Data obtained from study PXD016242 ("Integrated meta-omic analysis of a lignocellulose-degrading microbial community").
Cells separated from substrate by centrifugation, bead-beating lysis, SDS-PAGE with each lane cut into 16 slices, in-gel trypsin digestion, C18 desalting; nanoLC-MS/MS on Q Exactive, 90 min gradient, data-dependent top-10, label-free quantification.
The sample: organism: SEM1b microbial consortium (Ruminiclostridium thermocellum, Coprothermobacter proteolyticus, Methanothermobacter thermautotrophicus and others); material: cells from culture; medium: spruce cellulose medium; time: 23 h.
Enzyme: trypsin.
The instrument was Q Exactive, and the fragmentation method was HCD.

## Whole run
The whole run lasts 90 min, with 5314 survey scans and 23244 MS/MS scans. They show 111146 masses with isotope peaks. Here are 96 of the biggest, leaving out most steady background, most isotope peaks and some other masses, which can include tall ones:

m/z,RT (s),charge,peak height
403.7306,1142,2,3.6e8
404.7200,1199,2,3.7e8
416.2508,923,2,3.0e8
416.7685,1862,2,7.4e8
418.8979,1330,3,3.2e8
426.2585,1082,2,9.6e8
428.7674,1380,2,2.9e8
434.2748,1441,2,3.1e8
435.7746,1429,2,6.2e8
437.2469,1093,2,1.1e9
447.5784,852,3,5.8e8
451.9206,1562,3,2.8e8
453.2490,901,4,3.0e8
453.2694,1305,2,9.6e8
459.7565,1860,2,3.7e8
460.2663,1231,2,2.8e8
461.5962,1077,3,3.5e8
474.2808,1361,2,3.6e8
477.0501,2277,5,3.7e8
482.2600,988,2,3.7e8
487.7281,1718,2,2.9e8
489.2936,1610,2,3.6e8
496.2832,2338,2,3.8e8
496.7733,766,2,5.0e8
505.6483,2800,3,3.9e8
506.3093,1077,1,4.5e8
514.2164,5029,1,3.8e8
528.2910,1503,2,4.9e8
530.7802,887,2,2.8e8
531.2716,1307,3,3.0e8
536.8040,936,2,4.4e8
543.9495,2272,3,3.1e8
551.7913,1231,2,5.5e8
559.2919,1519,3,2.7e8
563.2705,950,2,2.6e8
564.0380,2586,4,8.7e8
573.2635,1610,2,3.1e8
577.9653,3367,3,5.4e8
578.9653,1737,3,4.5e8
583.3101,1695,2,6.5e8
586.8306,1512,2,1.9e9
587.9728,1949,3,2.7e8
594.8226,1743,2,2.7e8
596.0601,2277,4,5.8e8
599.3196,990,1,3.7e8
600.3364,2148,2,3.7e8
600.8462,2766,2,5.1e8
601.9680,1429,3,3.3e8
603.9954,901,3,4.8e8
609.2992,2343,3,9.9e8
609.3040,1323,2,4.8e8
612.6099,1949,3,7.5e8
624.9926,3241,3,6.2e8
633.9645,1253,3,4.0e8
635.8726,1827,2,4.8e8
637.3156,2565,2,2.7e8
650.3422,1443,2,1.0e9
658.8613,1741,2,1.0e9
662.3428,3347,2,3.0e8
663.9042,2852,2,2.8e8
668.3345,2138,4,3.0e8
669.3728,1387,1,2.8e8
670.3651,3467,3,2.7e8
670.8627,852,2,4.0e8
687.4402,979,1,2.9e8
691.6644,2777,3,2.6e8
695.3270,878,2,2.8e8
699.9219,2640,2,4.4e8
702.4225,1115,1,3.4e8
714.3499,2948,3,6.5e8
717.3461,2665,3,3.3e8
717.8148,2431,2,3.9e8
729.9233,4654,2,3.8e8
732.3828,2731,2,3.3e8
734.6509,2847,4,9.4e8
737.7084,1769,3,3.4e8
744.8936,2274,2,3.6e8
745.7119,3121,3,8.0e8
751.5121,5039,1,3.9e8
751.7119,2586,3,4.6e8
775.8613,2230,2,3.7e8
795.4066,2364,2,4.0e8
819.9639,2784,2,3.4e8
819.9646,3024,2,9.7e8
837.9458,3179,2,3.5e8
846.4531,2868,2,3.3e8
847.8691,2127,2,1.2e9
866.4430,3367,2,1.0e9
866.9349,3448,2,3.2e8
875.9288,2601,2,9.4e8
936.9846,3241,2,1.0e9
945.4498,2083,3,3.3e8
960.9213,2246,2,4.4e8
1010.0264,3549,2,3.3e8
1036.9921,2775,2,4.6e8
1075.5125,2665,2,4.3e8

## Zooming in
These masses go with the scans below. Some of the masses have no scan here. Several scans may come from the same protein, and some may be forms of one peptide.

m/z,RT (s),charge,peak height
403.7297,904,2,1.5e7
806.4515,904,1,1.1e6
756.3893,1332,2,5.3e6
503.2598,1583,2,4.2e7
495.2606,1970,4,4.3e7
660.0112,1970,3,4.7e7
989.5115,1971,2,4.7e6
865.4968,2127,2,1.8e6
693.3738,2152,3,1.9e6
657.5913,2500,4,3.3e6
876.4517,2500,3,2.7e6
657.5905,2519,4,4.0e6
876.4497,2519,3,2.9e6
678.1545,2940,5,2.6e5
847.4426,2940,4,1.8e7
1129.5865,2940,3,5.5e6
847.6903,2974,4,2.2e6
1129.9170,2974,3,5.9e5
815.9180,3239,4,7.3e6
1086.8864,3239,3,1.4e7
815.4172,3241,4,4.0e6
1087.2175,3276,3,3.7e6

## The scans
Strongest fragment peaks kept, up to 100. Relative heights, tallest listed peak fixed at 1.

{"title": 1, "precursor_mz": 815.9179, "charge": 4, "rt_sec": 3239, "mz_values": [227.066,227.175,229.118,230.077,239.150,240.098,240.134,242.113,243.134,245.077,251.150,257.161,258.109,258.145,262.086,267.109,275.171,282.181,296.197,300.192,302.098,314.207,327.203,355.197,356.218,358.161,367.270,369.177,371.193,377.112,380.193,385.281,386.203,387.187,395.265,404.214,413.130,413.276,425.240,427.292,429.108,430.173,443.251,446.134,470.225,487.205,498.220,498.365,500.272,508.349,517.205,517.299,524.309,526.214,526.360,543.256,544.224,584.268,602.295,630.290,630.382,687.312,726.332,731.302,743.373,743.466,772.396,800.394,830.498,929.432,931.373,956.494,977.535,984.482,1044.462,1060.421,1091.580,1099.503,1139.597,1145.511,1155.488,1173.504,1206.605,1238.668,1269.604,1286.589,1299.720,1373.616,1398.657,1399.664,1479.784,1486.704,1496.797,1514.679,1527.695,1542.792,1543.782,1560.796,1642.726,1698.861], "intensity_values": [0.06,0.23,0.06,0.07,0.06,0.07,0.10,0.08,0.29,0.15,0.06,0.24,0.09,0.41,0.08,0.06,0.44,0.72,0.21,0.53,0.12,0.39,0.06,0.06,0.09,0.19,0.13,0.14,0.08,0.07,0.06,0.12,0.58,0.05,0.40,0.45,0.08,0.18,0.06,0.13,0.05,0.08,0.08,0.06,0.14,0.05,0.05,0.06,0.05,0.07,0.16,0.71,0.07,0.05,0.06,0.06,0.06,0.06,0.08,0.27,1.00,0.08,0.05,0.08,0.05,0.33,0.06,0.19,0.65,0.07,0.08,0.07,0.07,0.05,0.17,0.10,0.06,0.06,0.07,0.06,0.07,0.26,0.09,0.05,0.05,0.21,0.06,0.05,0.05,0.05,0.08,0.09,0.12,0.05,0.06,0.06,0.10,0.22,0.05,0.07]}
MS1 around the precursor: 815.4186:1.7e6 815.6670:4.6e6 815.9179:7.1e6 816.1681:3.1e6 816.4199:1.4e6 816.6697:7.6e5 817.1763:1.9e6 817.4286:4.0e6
Call: VLSILEDEGLSYEHIPSGIDNM[Oxidation]SIIIEQK isolated at M+2
Assignment confidence: 99%
Protein: Aspartokinase (Cthe_1375, A3DF78, Acetivibrio thermocellus)
Explained peaks: y5+ (630.38), b3-H2O+ (282.18), y4+ (517.30), y7+ (830.50), y3-H2O+ (386.20), b3+ (300.19), y3+ (404.21), y2+ (275.17), y2-NH3+ (258.15), b4-H2O+ (395.27), int. LSI (314.21), y6+ (743.47), int. LE (243.13), y2-H2O+ (257.16), int. IL (227.18), y14+ (1560.80), int. LSI-H2O (296.20), int. LED (358.16), b4+ (413.28), int. SYEH (517.21), int. ED (245.08), int. PSGID (470.23), int. LSIL (427.29), int. DEG (302.10), a4+ (385.28), y14-CH4SO+ (1496.80), int. ILE (356.22), y10+ (1206.61), int. EQ (258.11), int. YEH (430.17), int. NM[Oxidation] (262.09), int. IEQ (371.19), int. PSG (242.11), int. SILE (443.25), int. EQ-H2O (240.10), b15+ (1698.86), int. DNM[Oxidation] (377.11), int. DN (230.08), b9+ (956.49), y8+ (977.54), b5-H2O+ (508.35), int. EHI (380.19), int. YEHI (543.26), y9+ (1091.58), int. IPSG (355.20), int. ID (229.12), b5+ (526.36), int. ED-H2O (227.07), int. PSGIDN (584.27), int. EH (267.11), int. HI (251.15), a5+ (498.37), y14-H2O+ (1542.79), y4-NH3+ (500.27), y3-NH3+ (387.19), int. LEDE (487.21)

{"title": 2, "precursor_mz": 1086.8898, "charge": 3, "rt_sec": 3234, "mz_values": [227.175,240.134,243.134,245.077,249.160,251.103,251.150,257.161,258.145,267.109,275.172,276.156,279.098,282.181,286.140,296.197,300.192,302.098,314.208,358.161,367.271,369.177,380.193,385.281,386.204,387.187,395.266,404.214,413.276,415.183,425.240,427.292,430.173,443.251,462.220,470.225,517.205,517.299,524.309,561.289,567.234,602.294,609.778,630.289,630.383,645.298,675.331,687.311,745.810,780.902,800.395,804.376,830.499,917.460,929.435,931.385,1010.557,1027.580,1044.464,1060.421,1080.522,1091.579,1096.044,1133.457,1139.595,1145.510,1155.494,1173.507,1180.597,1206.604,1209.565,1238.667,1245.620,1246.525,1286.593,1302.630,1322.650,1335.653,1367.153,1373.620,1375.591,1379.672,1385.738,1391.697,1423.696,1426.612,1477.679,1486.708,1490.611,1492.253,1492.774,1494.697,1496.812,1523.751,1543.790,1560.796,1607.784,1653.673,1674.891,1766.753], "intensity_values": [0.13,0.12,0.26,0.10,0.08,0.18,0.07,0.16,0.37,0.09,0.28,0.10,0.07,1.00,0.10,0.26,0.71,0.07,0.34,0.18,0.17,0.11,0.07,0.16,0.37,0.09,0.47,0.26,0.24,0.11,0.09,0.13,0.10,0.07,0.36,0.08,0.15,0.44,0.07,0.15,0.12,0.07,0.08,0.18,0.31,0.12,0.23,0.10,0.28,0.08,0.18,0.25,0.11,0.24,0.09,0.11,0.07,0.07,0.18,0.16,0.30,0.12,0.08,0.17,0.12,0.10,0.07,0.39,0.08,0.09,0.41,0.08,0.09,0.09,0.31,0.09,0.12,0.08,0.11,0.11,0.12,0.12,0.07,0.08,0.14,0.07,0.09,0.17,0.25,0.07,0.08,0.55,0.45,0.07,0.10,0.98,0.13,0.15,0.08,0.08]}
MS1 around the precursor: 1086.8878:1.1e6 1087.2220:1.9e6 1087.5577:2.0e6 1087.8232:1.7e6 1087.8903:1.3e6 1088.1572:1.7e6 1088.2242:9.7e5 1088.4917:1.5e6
Call: VLSILEDEGLSYEHIPSGIDNM[Oxidation]SIIIEQK
Assignment confidence: 99%
Protein: Aspartokinase (Cthe_1375, A3DF78, Acetivibrio thermocellus)
Explained peaks: b3-H2O+ (282.18), y14+ (1560.80), b3+ (300.19), b4-H2O+ (395.27), y4+ (517.30), y2-NH3+ (258.15), y3-H2O+ (386.20), int. LSI (314.21), y5+ (630.38), y2+ (275.17), y3+ (404.21), int. LSI-H2O (296.20), b4+ (413.28), int. LED (358.16), y2-H2O+ (257.16), a4+ (385.28), int. SYEH (517.21), y25++ (1423.70), int. LSIL (427.29), y9+ (1091.58), y24++ (1367.15), y7+ (830.50), int. DEGL (415.18), int. GID (286.14), int. YEH (430.17), y3-NH3+ (387.19), y23++ (1302.63), y10+ (1206.60), int. PSGID (470.23), y21++ (1180.60), y14++ (780.90), y25-CH4SO++ (1391.70), int. SILE (443.25), y9-CH4SO+ (1027.58), y27++ (1523.75), int. DEG (302.10), int. EHI (380.19)

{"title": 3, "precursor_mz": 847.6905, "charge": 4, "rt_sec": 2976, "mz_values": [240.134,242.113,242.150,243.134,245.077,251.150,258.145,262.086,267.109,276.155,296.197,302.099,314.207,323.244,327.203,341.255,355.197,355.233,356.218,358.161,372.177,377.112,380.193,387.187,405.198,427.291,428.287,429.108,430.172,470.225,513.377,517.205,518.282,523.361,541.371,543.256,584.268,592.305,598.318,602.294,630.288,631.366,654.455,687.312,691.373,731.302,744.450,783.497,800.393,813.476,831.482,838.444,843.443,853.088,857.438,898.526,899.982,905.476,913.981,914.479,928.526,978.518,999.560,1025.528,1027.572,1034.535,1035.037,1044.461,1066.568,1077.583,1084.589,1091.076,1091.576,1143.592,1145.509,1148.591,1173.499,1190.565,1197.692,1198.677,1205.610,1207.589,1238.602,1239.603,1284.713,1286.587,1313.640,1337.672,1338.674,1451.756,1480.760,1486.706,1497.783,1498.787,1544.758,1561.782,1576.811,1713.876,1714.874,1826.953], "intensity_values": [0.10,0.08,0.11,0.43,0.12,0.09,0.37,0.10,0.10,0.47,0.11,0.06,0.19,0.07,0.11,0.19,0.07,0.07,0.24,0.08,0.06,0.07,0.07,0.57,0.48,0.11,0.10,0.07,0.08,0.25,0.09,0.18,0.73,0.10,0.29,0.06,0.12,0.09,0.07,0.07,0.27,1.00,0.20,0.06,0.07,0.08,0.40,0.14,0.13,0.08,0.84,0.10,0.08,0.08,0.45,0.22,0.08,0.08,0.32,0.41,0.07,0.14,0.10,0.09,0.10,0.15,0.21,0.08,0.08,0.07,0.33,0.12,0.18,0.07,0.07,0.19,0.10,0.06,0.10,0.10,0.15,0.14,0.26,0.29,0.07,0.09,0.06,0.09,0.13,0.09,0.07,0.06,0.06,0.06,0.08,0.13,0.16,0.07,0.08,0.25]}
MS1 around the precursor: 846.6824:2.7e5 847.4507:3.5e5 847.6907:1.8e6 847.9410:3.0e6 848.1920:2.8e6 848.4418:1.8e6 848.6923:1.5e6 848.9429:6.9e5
Call: KVLSILEDEGLSYEHIPSGIDNM[Oxidation]SIIIEQ[Deamidated]K
Assignment confidence: 99%
Protein: Aspartokinase (Cthe_1375, A3DF78, Acetivibrio thermocellus)
Explained peaks: y5+ (631.37), y7+ (831.48), y4+ (518.28), y3-H2O+ (387.19), y3+ (405.20), y2+ (276.16), b15++ (857.44), int. LE (243.13), b16++ M+1 (914.48), y6+ (744.45), y2-H2O+ (258.15), b10+ (1084.59), b16++ (913.98), b5+ (541.37), b16+ (1826.95), int. PSGID (470.23), int. ILE (356.22), b8+ (898.53), b19++ M+1 (1035.04), b6+ (654.46), int. LSI (314.21), b3+ (341.26), b21++ (1148.59), int. SYEH (517.21), b20++ M+1 (1091.58), b14+ (1576.81), b19++ (1034.54), b22++ (1205.61), y8+ (978.52), b7+ (783.50), y10+ (1207.59), y14+ (1561.78), int. ED (245.08), b20++ (1091.08), int. PSGIDN (584.27), int. LSIL (427.29), int. LSI-H2O (296.20), b5-H2O+ (523.36), b4+ (428.29), int. NM[Oxidation] (262.09), b9+ (1027.57), int. EH (267.11), int. HI (251.15), a5+ (513.38), b19-H2O++ (1025.53), y14-NH3+ (1544.76), int. YEH (430.17), b23+++ (853.09), b15+ M+1 (1714.87), int. PSG (242.11), y7-H2O+ (813.48), int. LED (358.16), b16-NH3++ (905.48), int. EHI (380.19), b3-H2O+ (323.24), int. DNM[Oxidation] (377.11), b12+ (1284.71), y10-CH4SO+ (1143.59), int. IPSG (355.20), b15+ (1713.88), b24-H2O++ (1313.64), int. YEHI (543.26), y14-CH4SO+ M+1 (1498.79), y10-NH3+ (1190.57), y14-CH4SO+ (1497.78), int. IEQ[Deamidated] (372.18), int. DEG (302.10)

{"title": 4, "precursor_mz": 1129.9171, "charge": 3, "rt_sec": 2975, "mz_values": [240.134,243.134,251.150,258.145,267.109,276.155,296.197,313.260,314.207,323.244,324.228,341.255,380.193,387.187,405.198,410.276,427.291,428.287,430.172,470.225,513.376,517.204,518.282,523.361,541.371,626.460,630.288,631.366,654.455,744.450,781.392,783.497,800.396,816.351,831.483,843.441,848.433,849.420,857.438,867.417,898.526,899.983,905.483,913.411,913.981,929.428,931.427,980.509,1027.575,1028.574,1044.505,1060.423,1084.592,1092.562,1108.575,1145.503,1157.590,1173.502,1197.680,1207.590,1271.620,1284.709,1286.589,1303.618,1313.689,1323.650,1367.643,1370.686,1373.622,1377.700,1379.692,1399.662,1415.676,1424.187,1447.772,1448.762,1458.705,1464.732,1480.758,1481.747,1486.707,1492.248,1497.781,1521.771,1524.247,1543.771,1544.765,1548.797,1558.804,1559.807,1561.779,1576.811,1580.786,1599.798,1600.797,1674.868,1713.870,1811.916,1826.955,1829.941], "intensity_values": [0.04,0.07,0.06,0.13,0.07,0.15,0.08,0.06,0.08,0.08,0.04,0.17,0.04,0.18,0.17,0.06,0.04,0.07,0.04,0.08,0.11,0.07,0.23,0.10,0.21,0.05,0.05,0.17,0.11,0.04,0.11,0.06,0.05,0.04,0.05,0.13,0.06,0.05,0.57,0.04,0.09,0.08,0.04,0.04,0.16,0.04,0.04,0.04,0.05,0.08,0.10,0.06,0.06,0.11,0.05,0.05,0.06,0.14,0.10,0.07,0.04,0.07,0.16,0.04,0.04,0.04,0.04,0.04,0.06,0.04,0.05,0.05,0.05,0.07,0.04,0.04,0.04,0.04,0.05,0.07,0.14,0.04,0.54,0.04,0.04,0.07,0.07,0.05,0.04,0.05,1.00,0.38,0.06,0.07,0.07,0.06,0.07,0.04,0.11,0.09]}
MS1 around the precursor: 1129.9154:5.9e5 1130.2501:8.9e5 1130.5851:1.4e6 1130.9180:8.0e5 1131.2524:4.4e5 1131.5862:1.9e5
Same neutral mass as scan 3, in a different charge state and at about the same time. The peaks in common include that scan's y2+, y3+, y4+, y5+, y6+, y7+, y10+ and y14+.
Call: KVLSILEDEGLSYEHIPSGIDNM[Oxidation]SIIIEQ[Deamidated]K
Assignment confidence: 99%
Protein: Aspartokinase (Cthe_1375, A3DF78, Acetivibrio thermocellus)
Explained peaks: y14+ (1561.78), b15++ (857.44), y14-CH4SO+ (1497.78), b14+ (1576.81), y4+ (518.28), b5+ (541.37), y3-H2O+ (387.19), y5+ (631.37), b3+ (341.26), y3+ (405.20), b16++ (913.98), y2+ (276.16), y2-H2O+ (258.15), b6+ (654.46), a5+ (513.38), y9+ (1092.56), y14++ (781.39), b16+ (1826.96), b5-H2O+ (523.36), b11+ (1197.68), b8+ (898.53), int. LSI-H2O (296.20), b3-H2O+ (323.24), int. LSI (314.21), int. PSGID (470.23), b4+ (428.29), b12+ (1284.71), y10+ (1207.59), int. EH (267.11), y14-NH3+ (1544.77), b15+ (1713.87), y25++ (1424.19), int. SYEH (517.20), int. LE (243.13), y14-H2O+ (1543.77), b4-H2O+ (410.28), int. HI (251.15), a3+ (313.26), b7+ (783.50), y15+ (1674.87), y28++ (1580.79), b15-H2O++ (848.43), b10+ (1084.59), y7+ (831.48), b9+ (1027.58), p-CH4SO+++ (1108.58), b14-H2O+ M+1 (1559.81), a6+ (626.46), y25-NH3++ (1415.68), y24++ (1367.64), y16+ (1811.92), b13+ (1447.77), y6+ (744.45), b14-H2O+ (1558.80), int. LSIL (427.29), y12+ (1377.70), int. YEH (430.17), y12-CH4SO+ (1313.69), y27++ (1524.25), b25-NH3++ (1370.69), y13+ (1464.73), y27-CH4SO++ (1492.25), b3-NH3+ (324.23), int. EHI (380.19)

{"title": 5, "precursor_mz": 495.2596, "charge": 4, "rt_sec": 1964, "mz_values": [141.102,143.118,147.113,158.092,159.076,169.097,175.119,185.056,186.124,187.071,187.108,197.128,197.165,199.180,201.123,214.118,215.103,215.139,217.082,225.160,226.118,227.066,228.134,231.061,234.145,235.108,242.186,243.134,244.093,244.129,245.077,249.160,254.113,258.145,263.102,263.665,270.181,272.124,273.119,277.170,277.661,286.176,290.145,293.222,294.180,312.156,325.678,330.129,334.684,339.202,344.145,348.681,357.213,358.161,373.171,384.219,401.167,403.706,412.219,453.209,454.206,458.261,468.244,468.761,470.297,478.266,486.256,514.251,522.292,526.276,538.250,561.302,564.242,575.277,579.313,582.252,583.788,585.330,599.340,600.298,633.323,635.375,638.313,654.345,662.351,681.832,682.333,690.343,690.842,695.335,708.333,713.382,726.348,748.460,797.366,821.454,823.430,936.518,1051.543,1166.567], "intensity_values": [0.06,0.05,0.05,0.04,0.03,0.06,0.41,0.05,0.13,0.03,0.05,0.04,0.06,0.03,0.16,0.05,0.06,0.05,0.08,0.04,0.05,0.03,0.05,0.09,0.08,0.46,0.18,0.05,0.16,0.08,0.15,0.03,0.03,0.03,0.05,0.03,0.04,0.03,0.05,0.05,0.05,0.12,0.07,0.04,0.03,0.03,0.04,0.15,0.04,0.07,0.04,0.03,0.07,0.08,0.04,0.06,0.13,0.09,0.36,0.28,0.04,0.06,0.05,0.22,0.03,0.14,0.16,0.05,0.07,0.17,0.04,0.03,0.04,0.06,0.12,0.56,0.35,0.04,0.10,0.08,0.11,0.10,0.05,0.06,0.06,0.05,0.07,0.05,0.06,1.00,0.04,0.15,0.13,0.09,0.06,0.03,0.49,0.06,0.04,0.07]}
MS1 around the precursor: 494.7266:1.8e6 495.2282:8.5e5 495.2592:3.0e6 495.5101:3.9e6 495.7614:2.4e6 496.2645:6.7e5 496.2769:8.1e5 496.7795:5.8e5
Call: IKDELNVDDIKIEYDR
Assignment confidence: 99%
Protein: Aspartokinase (Cthe_1375, A3DF78, Acetivibrio thermocellus)
Explained peaks: y5+ (695.34), y4+ (582.25), y6+ (823.43), y1+ (175.12), y6++ (412.22), y9++ (583.79), y3+ (453.21), y7++ (468.76), b2+ (242.19), y8++ (526.28), b4+ (486.26), b6+ (713.38), int. VDD (330.13), int. DE (245.08), int. NV-CO (186.12), y10++ (633.32), b5+ (599.34), y6-NH3++ (403.71), int. DD (231.06), int. KD (244.13), int. DE-CO (217.08), int. DEL (358.16), b3-H2O+ (339.20), y2+ (290.15), b3+ (357.21), y11-NH3++ M+1 (682.33), y9+ (1166.57), a4+ (458.26), int. VD (215.10), y11++ M+1 (690.84), y9-NH3++ (575.28), y7+ (936.52), y11++ (690.34), int. LN (228.13), b4-H2O+ (468.24), y2-NH3+ (273.12), int. EL-CO (215.14), y11-NH3++ (681.83), int. VD-CO (187.11), int. NV (214.12), int. EL (243.13), y4-H2O+ (564.24), y8+ (1051.54), int. KDE (373.17), y1-NH3+ (158.09), b2-NH3+ (225.16), int. DDI (344.15), int. DIKI (470.30), b6-NH3++ (348.68), int. DE-H2O (227.07)

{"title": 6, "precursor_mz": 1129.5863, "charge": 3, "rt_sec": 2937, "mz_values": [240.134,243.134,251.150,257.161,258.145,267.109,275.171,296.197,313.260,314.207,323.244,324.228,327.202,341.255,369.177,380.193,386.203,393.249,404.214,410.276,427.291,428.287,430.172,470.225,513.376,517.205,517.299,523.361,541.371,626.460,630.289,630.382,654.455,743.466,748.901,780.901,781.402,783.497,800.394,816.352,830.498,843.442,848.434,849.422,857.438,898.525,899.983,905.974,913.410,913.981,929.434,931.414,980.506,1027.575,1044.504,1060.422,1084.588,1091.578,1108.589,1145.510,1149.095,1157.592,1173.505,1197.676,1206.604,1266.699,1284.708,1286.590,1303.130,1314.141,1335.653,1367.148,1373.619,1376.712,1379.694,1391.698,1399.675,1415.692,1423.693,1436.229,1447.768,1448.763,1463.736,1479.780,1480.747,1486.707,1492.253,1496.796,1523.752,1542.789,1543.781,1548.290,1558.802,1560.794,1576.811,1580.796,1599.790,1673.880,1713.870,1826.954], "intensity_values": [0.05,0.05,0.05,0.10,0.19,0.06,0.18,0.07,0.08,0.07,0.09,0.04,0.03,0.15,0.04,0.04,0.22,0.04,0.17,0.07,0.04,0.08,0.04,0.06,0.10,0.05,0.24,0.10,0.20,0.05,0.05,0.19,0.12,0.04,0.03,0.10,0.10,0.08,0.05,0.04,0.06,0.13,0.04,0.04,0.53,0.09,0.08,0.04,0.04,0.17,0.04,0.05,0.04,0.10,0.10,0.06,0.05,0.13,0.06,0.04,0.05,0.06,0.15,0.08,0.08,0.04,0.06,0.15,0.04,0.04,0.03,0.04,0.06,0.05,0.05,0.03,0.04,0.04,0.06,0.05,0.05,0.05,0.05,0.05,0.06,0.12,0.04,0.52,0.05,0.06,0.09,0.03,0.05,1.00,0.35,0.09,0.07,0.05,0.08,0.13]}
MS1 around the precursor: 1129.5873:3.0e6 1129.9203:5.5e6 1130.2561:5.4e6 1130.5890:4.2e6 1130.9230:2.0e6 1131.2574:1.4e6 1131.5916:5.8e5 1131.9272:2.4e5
Against scan 4, this peptide measures about 0.99 Da lighter. The peaks in common include scan 4's b11+, b12+, b13+, b14+, b15+, b15++, b16+ and b16++. Moved by the same mass: scan 4's y2+ to 275.17, y3+ to 404.21, y4+ to 517.30, y5+ to 630.38, y6+ to 743.47.
Call: KVLSILEDEGLSYEHIPSGIDNM[Oxidation]SIIIEQK
Assignment confidence: 99%
Protein: Aspartokinase (Cthe_1375, A3DF78, Acetivibrio thermocellus)
Explained peaks: y14+ (1560.79), b15++ (857.44), y14-CH4SO+ (1496.80), b14+ (1576.81), y4+ (517.30), y3-H2O+ (386.20), b5+ (541.37), y2-NH3+ (258.15), y5+ (630.38), y2+ (275.17), y3+ (404.21), b16++ (913.98), b3+ (341.26), b16+ (1826.95), y9+ (1091.58), b6+ (654.46), y14++ M+1 (781.40), b9+ (1027.58), a5+ (513.38), y2-H2O+ (257.16), y14++ (780.90), b5-H2O+ (523.36), y14-NH3+ (1543.78), b3-H2O+ (323.24), b8+ (898.53), b11+ (1197.68), a3+ (313.26), y10+ (1206.60), b15+ (1713.87), b4+ (428.29), b7+ (783.50), int. LSI-H2O (296.20), b4-H2O+ (410.28), int. LSI (314.21), b12+ (1284.71), y25++ (1423.69), int. EH (267.11), y7+ (830.50), y14-H2O+ (1542.79), int. PSGID (470.23), b13+ M+1 (1448.76), y15+ (1673.88), int. HI (251.15), b13+ (1447.77), y12+ (1376.71), int. SYEH (517.21), b10+ (1084.59), int. LE (243.13), b14-H2O+ (1558.80), y13+ (1463.74), a6+ (626.46), y27++ (1523.75), int. LSIL (427.29), int. YEH (430.17), b15-H2O++ (848.43), b12-H2O+ (1266.70), y6+ (743.47), y24++ (1367.15), b24-NH3++ (1314.14), int. EHI (380.19), y16++ (905.97), b3-NH3+ (324.23), y25-CH4SO++ (1391.70), b28-NH3++ (1548.29), y14-CH4SO++ (748.90)

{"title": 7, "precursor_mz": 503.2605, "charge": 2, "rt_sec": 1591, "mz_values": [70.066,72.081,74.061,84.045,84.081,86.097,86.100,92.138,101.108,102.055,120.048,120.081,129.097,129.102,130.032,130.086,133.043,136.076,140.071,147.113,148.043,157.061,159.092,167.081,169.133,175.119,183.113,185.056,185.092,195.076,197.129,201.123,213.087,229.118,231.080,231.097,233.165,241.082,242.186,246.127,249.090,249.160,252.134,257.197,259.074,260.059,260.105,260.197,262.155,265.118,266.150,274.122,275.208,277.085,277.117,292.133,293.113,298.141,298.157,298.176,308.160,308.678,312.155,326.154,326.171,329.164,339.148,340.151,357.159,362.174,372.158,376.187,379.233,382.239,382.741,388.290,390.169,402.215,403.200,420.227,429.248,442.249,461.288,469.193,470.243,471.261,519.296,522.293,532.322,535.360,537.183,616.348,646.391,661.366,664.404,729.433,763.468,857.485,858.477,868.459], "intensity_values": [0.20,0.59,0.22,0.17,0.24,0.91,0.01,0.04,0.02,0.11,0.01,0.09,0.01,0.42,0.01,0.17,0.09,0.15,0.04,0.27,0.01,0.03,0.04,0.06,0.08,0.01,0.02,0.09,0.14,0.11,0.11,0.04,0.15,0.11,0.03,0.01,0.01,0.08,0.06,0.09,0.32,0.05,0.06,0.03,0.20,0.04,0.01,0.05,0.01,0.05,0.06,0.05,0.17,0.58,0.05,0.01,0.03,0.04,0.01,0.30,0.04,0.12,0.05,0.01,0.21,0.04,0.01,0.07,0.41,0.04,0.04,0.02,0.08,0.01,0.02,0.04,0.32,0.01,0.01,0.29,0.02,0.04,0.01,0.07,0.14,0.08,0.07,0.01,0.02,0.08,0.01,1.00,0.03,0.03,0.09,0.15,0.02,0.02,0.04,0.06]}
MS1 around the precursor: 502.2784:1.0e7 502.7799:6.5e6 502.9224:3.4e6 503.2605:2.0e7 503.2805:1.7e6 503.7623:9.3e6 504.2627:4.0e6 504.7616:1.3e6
Call: M[Oxidation]EIPVC[Carbamidomethyl]IK
Assignment confidence: 99%
Protein: Aspartokinase (Cthe_1375, A3DF78, Acetivibrio thermocellus)
Explained peaks: y5+ (616.35), imm L/I (86.10), imm V (72.08), b2+ (277.09), y1-H2O+ (129.10), int. PVC[Carbamidomethyl] (357.16), a2+ (249.09), b3+ (390.17), y3+ (420.23), y1+ (147.11), imm K-NH3 (84.08), b3-CH4SO+ (326.17), b2-H2O+ (259.07), imm P (70.07), imm E-H2O (84.05), y1-NH3+ (130.09), b2-CH4SO+ (213.09), y6+ (729.43), int. IPVC[Carbamidomethyl] (470.24), y5++ (308.68), int. PV (197.13), imm E (102.06), imm C(cam) (133.04), int. C[Carbamidomethyl]I-CO (246.13), int. PV-CO (169.13), p-CH4SO++ (471.26), y4+ (519.30), y2-H2O+ (242.19), int. C[Carbamidomethyl]I (274.12), y2+ (260.20), b3-H2O+ (372.16), a3+ (362.17), y7+ (858.48), imm K (101.11), int. VC[Carbamidomethyl] (260.11), a1+ (120.05), b5-CH4SO+ (522.29), y3-NH3+ (403.20), y3-H2O+ (402.22)

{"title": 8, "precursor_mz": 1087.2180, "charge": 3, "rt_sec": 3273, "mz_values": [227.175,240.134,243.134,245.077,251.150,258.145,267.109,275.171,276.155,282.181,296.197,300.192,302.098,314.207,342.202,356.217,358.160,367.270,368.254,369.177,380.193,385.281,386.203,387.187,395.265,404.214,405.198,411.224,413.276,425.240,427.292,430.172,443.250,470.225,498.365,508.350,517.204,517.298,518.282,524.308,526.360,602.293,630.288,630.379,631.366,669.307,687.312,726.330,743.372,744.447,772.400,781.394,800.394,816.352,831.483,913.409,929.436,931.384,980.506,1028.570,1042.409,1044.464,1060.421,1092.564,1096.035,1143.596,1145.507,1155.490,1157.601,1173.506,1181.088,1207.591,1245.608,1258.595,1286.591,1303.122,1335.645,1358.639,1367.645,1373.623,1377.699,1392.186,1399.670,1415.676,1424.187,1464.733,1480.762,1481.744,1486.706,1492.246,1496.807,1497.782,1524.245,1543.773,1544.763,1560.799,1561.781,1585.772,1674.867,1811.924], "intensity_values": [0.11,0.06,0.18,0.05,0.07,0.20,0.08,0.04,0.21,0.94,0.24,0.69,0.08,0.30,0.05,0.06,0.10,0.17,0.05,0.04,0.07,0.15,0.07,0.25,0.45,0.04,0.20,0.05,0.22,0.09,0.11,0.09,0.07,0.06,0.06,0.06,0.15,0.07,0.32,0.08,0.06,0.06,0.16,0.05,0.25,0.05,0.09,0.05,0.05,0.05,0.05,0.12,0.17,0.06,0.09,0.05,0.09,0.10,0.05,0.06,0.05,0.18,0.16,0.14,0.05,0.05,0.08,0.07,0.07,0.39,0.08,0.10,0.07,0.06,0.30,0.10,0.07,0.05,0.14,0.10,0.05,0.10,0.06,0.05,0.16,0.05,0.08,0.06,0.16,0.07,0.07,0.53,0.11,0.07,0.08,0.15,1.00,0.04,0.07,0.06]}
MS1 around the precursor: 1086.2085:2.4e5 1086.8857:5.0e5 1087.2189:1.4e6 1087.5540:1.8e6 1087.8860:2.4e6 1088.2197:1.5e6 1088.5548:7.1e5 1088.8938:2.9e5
Relative to scan 2, the neutral mass is about 0.98 Da heavier. Recurring here: scan 2's b3+ and b4+. Shifted by that mass: that scan's y2+ to 276.16, y3+ to 405.20, y4+ to 518.28, y5+ to 631.37, y7+ to 831.48.
Call: VLSILEDEGLSYEHIPSGIDNM[Oxidation]SIIIEQ[Deamidated]K
Assignment confidence: 98%
Protein: Aspartokinase (Cthe_1375, A3DF78, Acetivibrio thermocellus)
Explained peaks: y14+ (1561.78), b3-H2O+ (282.18), b3+ (300.19), y14-CH4SO+ (1497.78), b4-H2O+ (395.27), y4+ (518.28), int. LSI (314.21), y5+ (631.37), y3-H2O+ (387.19), int. LSI-H2O (296.20), b4+ (413.28), y2+ (276.16), y2-H2O+ (258.15), y3+ (405.20), int. LE (243.13), y25++ (1424.19), int. SYEH (517.20), a4+ (385.28), y9+ (1092.56), y24++ (1367.65), y14++ (781.39), int. LSIL (427.29), int. IL (227.18), y27++ (1524.25), y10+ (1207.59), y23++ (1303.12), int. LED (358.16), y25-CH4SO++ (1392.19), int. YEH (430.17), y7+ (831.48), y14-NH3+ (1544.76), int. DEG (302.10), y21++ (1181.09), int. EH (267.11), y22++ (1245.61), y27-CH4SO++ (1492.25), y15+ (1674.87), int. HI (251.15), int. EHI (380.19), y24-CH4SO++ (1335.65), y14-H2O+ (1543.77), int. SILE (443.25), b5-H2O+ (508.35), a5+ (498.37), int. PSGID (470.23), b5+ (526.36), int. ILE (356.22), y16+ (1811.92), b23++ (1258.60), y9-CH4SO+ (1028.57), y12+ (1377.70), int. ED (245.08), y6+ (744.45), y25-NH3++ (1415.68), y24-H2O++ (1358.64), y10-CH4SO+ (1143.60), y19++ (1096.04), y13+ (1464.73), b14+ (1585.77)

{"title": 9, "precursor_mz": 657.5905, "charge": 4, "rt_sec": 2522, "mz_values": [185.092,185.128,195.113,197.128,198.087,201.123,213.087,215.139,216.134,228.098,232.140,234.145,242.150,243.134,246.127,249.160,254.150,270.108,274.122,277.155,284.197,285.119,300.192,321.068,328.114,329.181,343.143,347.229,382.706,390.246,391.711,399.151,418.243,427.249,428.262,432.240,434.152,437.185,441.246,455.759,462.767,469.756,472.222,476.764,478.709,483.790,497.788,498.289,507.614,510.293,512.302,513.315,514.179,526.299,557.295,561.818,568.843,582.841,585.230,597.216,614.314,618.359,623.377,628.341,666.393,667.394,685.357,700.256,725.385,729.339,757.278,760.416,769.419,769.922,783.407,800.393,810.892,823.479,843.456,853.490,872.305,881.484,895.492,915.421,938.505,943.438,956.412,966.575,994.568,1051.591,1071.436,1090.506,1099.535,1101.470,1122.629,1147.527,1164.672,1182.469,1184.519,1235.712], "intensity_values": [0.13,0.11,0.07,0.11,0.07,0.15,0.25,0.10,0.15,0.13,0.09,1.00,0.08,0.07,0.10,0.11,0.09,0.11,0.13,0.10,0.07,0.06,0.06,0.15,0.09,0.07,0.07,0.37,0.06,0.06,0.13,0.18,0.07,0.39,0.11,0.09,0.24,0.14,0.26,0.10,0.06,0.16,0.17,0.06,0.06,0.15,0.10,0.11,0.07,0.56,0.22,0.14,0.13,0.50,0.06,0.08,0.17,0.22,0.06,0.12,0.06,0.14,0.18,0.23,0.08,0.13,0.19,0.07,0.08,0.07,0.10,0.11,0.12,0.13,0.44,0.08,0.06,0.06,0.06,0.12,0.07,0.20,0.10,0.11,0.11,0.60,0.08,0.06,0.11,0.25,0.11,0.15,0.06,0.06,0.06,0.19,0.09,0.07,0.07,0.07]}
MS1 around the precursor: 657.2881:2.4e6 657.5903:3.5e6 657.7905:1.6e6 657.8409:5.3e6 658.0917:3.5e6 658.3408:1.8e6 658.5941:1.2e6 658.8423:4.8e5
Call: RKLDN[Deamidated]GPVIGIASGTGFC[Carbamidomethyl]C[Carbamidomethyl]IYISK
Assignment confidence: 98%
Protein: Aspartokinase (Cthe_1375, A3DF78, Acetivibrio thermocellus)
Explained peaks: y2+ (234.15), y7+ (943.44), y4+ (510.29), b10++ (526.30), y6+ (783.41), y3+ (347.23), b8++ (441.25), b10+ (1051.59), int. C[Carbamidomethyl]C[Carbamidomethyl]I (434.15), b5+ (628.34), b11++ (582.84), b8+ (881.48), b6+ (685.36), y9+ (1147.53), y5+ (623.38), y7++ (472.22), y8+ (1090.51), int. IS (201.12), y2-H2O+ (216.13), int. C[Carbamidomethyl]C[Carbamidomethyl] (321.07), b12++ (618.36), int. C[Carbamidomethyl]IY (437.19), b4+ (513.32), int. C[Carbamidomethyl]I (274.12), b16++ M+1 (769.92), b7++ (391.71), b16++ (769.42), int. C[Carbamidomethyl]C[Carbamidomethyl]IY (597.22), a8+ (853.49), b9++ M+1 (498.29), int. IY-CO (249.16), b16-H2O++ (760.42), b9+ (994.57), int. IA (185.13), int. N[Deamidated]GP (270.11), int. PV (197.13), int. C[Carbamidomethyl]I-CO (246.13), b9++ (497.79), int. IY (277.16), b11+ (1164.67), int. GPV (254.15), b8-H2O++ (432.24), int. GIA (242.15), int. IGI (284.20), int. GIAS (329.18), b12+ (1235.71), b7-H2O++ (382.71), a9+ (966.58)

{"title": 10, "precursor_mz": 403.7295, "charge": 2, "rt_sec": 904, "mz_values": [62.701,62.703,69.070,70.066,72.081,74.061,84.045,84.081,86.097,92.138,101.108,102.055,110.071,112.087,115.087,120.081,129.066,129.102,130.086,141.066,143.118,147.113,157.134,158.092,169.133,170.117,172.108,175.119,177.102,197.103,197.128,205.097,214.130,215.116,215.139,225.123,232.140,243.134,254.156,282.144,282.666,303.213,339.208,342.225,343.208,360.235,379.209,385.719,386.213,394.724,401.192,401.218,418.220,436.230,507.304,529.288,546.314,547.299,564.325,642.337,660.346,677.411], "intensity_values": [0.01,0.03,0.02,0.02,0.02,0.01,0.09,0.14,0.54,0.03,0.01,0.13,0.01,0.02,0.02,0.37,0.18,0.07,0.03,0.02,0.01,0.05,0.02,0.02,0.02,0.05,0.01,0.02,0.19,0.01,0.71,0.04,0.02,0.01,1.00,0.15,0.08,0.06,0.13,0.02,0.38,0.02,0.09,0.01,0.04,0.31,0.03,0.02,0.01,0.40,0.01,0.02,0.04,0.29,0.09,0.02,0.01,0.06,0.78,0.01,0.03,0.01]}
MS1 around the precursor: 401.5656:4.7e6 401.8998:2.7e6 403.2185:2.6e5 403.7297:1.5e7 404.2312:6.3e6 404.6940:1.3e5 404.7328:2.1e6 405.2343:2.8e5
Call: EIGFGRK
Assignment confidence: 99%
Protein: Aspartokinase (Cthe_1375, A3DF78, Acetivibrio thermocellus)
Explained peaks: a2+ (215.14), y5+ (564.33), imm L/I (86.10), p-H2O++ (394.72), y5++ (282.67), imm F (120.08), y3+ (360.24), int. GF-CO (177.10), b2-H2O+ (225.12), imm K-NH3 (84.08), y4++ (254.16), a1+ (102.06), y6++ (339.21), imm E-H2O (84.05), y4+ (507.30), y1-H2O+ (129.10), y5-NH3+ (547.30), b2+ (243.13), y1+ (147.11), int. GF (205.10), int. GFGR (418.22), y3-NH3+ (343.21), y1-NH3+ (130.09), b6+ (660.35), b3-H2O+ (282.14), y2+ (303.21), int. GR (214.13), imm R-NH3 (112.09), imm K (101.11), y3-H2O+ (342.23), b6-H2O+ (642.34), y6+ (677.41)

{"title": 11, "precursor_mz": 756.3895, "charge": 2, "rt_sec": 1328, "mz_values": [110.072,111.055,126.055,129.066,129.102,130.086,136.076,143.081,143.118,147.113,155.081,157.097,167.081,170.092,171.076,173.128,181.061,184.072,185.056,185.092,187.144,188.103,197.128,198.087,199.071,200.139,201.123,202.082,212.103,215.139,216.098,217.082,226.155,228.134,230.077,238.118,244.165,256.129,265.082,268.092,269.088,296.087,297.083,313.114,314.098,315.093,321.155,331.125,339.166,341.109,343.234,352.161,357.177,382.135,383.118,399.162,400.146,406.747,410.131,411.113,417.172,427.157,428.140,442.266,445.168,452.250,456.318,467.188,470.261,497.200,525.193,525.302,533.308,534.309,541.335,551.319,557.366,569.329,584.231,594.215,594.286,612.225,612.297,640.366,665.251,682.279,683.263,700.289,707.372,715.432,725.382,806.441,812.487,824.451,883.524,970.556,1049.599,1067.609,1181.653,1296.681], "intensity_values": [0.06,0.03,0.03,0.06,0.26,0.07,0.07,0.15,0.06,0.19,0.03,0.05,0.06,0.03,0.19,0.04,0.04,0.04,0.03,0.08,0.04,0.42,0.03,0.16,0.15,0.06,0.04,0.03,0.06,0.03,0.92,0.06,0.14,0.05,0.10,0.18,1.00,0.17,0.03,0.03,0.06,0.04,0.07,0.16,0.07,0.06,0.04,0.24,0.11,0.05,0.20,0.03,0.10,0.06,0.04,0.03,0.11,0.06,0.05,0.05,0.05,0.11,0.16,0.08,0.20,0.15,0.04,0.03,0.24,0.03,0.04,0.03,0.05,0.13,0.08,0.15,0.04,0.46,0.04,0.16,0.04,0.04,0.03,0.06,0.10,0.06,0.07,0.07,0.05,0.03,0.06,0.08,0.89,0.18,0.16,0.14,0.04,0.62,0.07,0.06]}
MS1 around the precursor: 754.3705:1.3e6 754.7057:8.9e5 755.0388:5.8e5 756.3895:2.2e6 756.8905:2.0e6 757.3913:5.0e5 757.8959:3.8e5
Call: NTN[Deamidated]NPSAPGTTIVPK
Assignment confidence: 99%
Protein: Aspartokinase (Cthe_1375, A3DF78, Acetivibrio thermocellus)
Explained peaks: y2+ (244.17), b2+ (216.10), y8+ (812.49), y11+ (1067.61), int. PGTTIV (569.33), a2+ (188.10), y1-H2O+ (129.10), int. PGTTI (470.26), b3+ (331.13), y3+ (343.23), b4+ (445.17), y1+ (147.11), int. PSA-H2O (238.12), int. PSA (256.13), y9+ (883.52), b3-H2O+ (313.11), b2-H2O+ (198.09), b4-NH3+ (428.14), b2-NH3+ (199.07), y10+ (970.56), y2-H2O+ (226.16), y11++ (534.31), b4-H2O+ (427.16), int. PGTT (357.18), int. N[Deamidated]N (230.08), y9++ (442.27), int. PS (185.09), b3-NH3+ (314.10), b7-NH3+ (683.26), y1-NH3+ (130.09), y12+ (1181.65), b7+ (700.29), int. PS-H2O (167.08), y13+ (1296.68), int. NP (212.10), y8++ (406.75), b7-H2O+ (682.28), int. TN[Deamidated] (217.08), int. PS-CO (157.10), a4+ (417.17), b6-NH3+ (612.23), b5-NH3+ (525.19), y5+ (557.37), int. TI-CO (187.14), y4+ (456.32), y11-H2O+ (1049.60), y7+ (715.43), int. TI (215.14), int. N[Deamidated]N-CO (202.08), y11-H2O++ (525.30), int. VP (197.13), int. PG (155.08)

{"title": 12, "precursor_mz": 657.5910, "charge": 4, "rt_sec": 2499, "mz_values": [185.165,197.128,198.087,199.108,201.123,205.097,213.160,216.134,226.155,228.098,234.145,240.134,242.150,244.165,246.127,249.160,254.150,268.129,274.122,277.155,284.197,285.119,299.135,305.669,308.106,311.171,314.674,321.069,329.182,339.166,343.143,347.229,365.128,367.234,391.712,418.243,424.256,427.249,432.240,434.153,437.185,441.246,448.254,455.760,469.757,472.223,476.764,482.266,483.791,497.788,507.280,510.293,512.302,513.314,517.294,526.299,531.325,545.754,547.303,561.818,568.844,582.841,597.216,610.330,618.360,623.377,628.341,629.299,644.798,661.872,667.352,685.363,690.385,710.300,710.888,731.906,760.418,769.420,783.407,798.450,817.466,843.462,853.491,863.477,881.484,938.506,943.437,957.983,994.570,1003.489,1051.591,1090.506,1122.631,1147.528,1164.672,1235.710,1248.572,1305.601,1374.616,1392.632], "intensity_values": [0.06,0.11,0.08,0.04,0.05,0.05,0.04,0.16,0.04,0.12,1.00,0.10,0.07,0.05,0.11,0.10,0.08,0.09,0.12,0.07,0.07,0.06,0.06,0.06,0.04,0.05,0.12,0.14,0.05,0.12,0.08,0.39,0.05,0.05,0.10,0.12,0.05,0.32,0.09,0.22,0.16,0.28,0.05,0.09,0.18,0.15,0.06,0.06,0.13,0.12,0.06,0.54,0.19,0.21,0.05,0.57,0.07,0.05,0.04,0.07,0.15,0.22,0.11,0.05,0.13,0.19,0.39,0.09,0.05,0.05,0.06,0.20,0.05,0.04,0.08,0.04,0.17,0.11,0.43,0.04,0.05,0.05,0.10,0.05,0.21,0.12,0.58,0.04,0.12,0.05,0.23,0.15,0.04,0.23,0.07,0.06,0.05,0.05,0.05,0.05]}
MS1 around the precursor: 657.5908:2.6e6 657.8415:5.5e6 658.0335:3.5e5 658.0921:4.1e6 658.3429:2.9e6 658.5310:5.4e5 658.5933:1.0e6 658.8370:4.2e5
The same precursor as scan 9 and at about the same time. Recurring here: scan 9's y3+, y4+, y5+, y6+, y7+, y7++, y8+ and y9+.
Call: RKLDN[Deamidated]GPVIGIASGTGFC[Carbamidomethyl]C[Carbamidomethyl]IYISK
Assignment confidence: 99%
Protein: Aspartokinase (Cthe_1375, A3DF78, Acetivibrio thermocellus)
Explained peaks: y2+ (234.15), y7+ (943.44), b10++ (526.30), y4+ (510.29), y6+ (783.41), b5+ (628.34), y3+ (347.23), b8++ (441.25), y9+ (1147.53), b10+ (1051.59), int. C[Carbamidomethyl]C[Carbamidomethyl]I (434.15), b11++ (582.84), b8+ (881.48), b4+ (513.31), b6+ (685.36), y5+ (623.38), b16-H2O++ (760.42), y2-H2O+ (216.13), int. C[Carbamidomethyl]IY (437.19), y7++ (472.22), y8+ (1090.51), int. C[Carbamidomethyl]C[Carbamidomethyl] (321.07), b12++ (618.36), b9+ (994.57), b9++ (497.79), int. C[Carbamidomethyl]I (274.12), b5++ (314.67), b16++ (769.42), int. C[Carbamidomethyl]I-CO (246.13), int. C[Carbamidomethyl]C[Carbamidomethyl]IY (597.22), int. PV (197.13), int. IY-CO (249.16), b7++ (391.71), a8+ (853.49), b8-H2O++ (432.24), int. GPV (254.15), int. IY (277.16), int. IGI (284.20), int. GIA (242.15), b11+ (1164.67), b5-H2O++ (305.67), b6-H2O+ (667.35), int. VI-CO (185.17), b12+ (1235.71), y11+ (1305.60), int. IS (201.12), b5-H2O+ (610.33), int. GPVI (367.23), b13++ (661.87), b14++ (690.39), b8-H2O+ (863.48), b10-H2O++ (517.29), y12-H2O+ (1374.62), y12+ (1392.63), y8++ (545.75), int. GIAS (329.18), y10+ (1248.57), int. GF (205.10), int. GFC[Carbamidomethyl] (365.13), int. FC[Carbamidomethyl] (308.11), int. VI (213.16), b15-H2O++ (731.91)

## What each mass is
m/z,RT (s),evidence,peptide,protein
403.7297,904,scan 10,EIGFGRK,Aspartokinase (A3DF78)
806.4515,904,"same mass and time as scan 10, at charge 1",EIGFGRK,Aspartokinase (A3DF78)
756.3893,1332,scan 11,NTN[Deamidated]NPSAPGTTIVPK,Aspartokinase (A3DF78)
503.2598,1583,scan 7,M[Oxidation]EIPVC[Carbamidomethyl]IK,Aspartokinase (A3DF78)
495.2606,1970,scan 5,IKDELNVDDIKIEYDR,Aspartokinase (A3DF78)
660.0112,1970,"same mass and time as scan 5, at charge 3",IKDELNVDDIKIEYDR,Aspartokinase (A3DF78)
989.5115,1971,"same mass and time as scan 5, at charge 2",IKDELNVDDIKIEYDR,Aspartokinase (A3DF78)
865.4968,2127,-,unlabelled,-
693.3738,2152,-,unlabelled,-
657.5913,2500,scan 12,RKLDN[Deamidated]GPVIGIASGTGFC[Carbamidomethyl]C[Carbamidomethyl]IYISK,Aspartokinase (A3DF78)
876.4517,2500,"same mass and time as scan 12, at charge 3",RKLDN[Deamidated]GPVIGIASGTGFC[Carbamidomethyl]C[Carbamidomethyl]IYISK,Aspartokinase (A3DF78)
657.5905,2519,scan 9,RKLDN[Deamidated]GPVIGIASGTGFC[Carbamidomethyl]C[Carbamidomethyl]IYISK,Aspartokinase (A3DF78)
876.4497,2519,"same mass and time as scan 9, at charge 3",RKLDN[Deamidated]GPVIGIASGTGFC[Carbamidomethyl]C[Carbamidomethyl]IYISK,Aspartokinase (A3DF78)
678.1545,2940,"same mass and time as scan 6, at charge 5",KVLSILEDEGLSYEHIPSGIDNM[Oxidation]SIIIEQK,Aspartokinase (A3DF78)
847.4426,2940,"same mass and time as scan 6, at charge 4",KVLSILEDEGLSYEHIPSGIDNM[Oxidation]SIIIEQK,Aspartokinase (A3DF78)
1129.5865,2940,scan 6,KVLSILEDEGLSYEHIPSGIDNM[Oxidation]SIIIEQK,Aspartokinase (A3DF78)
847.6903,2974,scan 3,KVLSILEDEGLSYEHIPSGIDNM[Oxidation]SIIIEQ[Deamidated]K,Aspartokinase (A3DF78)
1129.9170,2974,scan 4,KVLSILEDEGLSYEHIPSGIDNM[Oxidation]SIIIEQ[Deamidated]K,Aspartokinase (A3DF78)
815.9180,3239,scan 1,VLSILEDEGLSYEHIPSGIDNM[Oxidation]SIIIEQK isolated at M+2,Aspartokinase (A3DF78)
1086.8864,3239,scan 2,VLSILEDEGLSYEHIPSGIDNM[Oxidation]SIIIEQK,Aspartokinase (A3DF78)
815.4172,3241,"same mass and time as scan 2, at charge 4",VLSILEDEGLSYEHIPSGIDNM[Oxidation]SIIIEQK,Aspartokinase (A3DF78)
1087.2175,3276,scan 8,VLSILEDEGLSYEHIPSGIDNM[Oxidation]SIIIEQ[Deamidated]K,Aspartokinase (A3DF78)

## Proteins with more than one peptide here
- Scans 1, 2, 3, 4, 5, 6, 7, 8, 9, 10, 11 and 12: 7 peptides of Aspartokinase (Cthe_1375, A3DF78, Acetivibrio thermocellus). These scans cover residues 268-314, 320-355 and 369-384 of its 449 residues.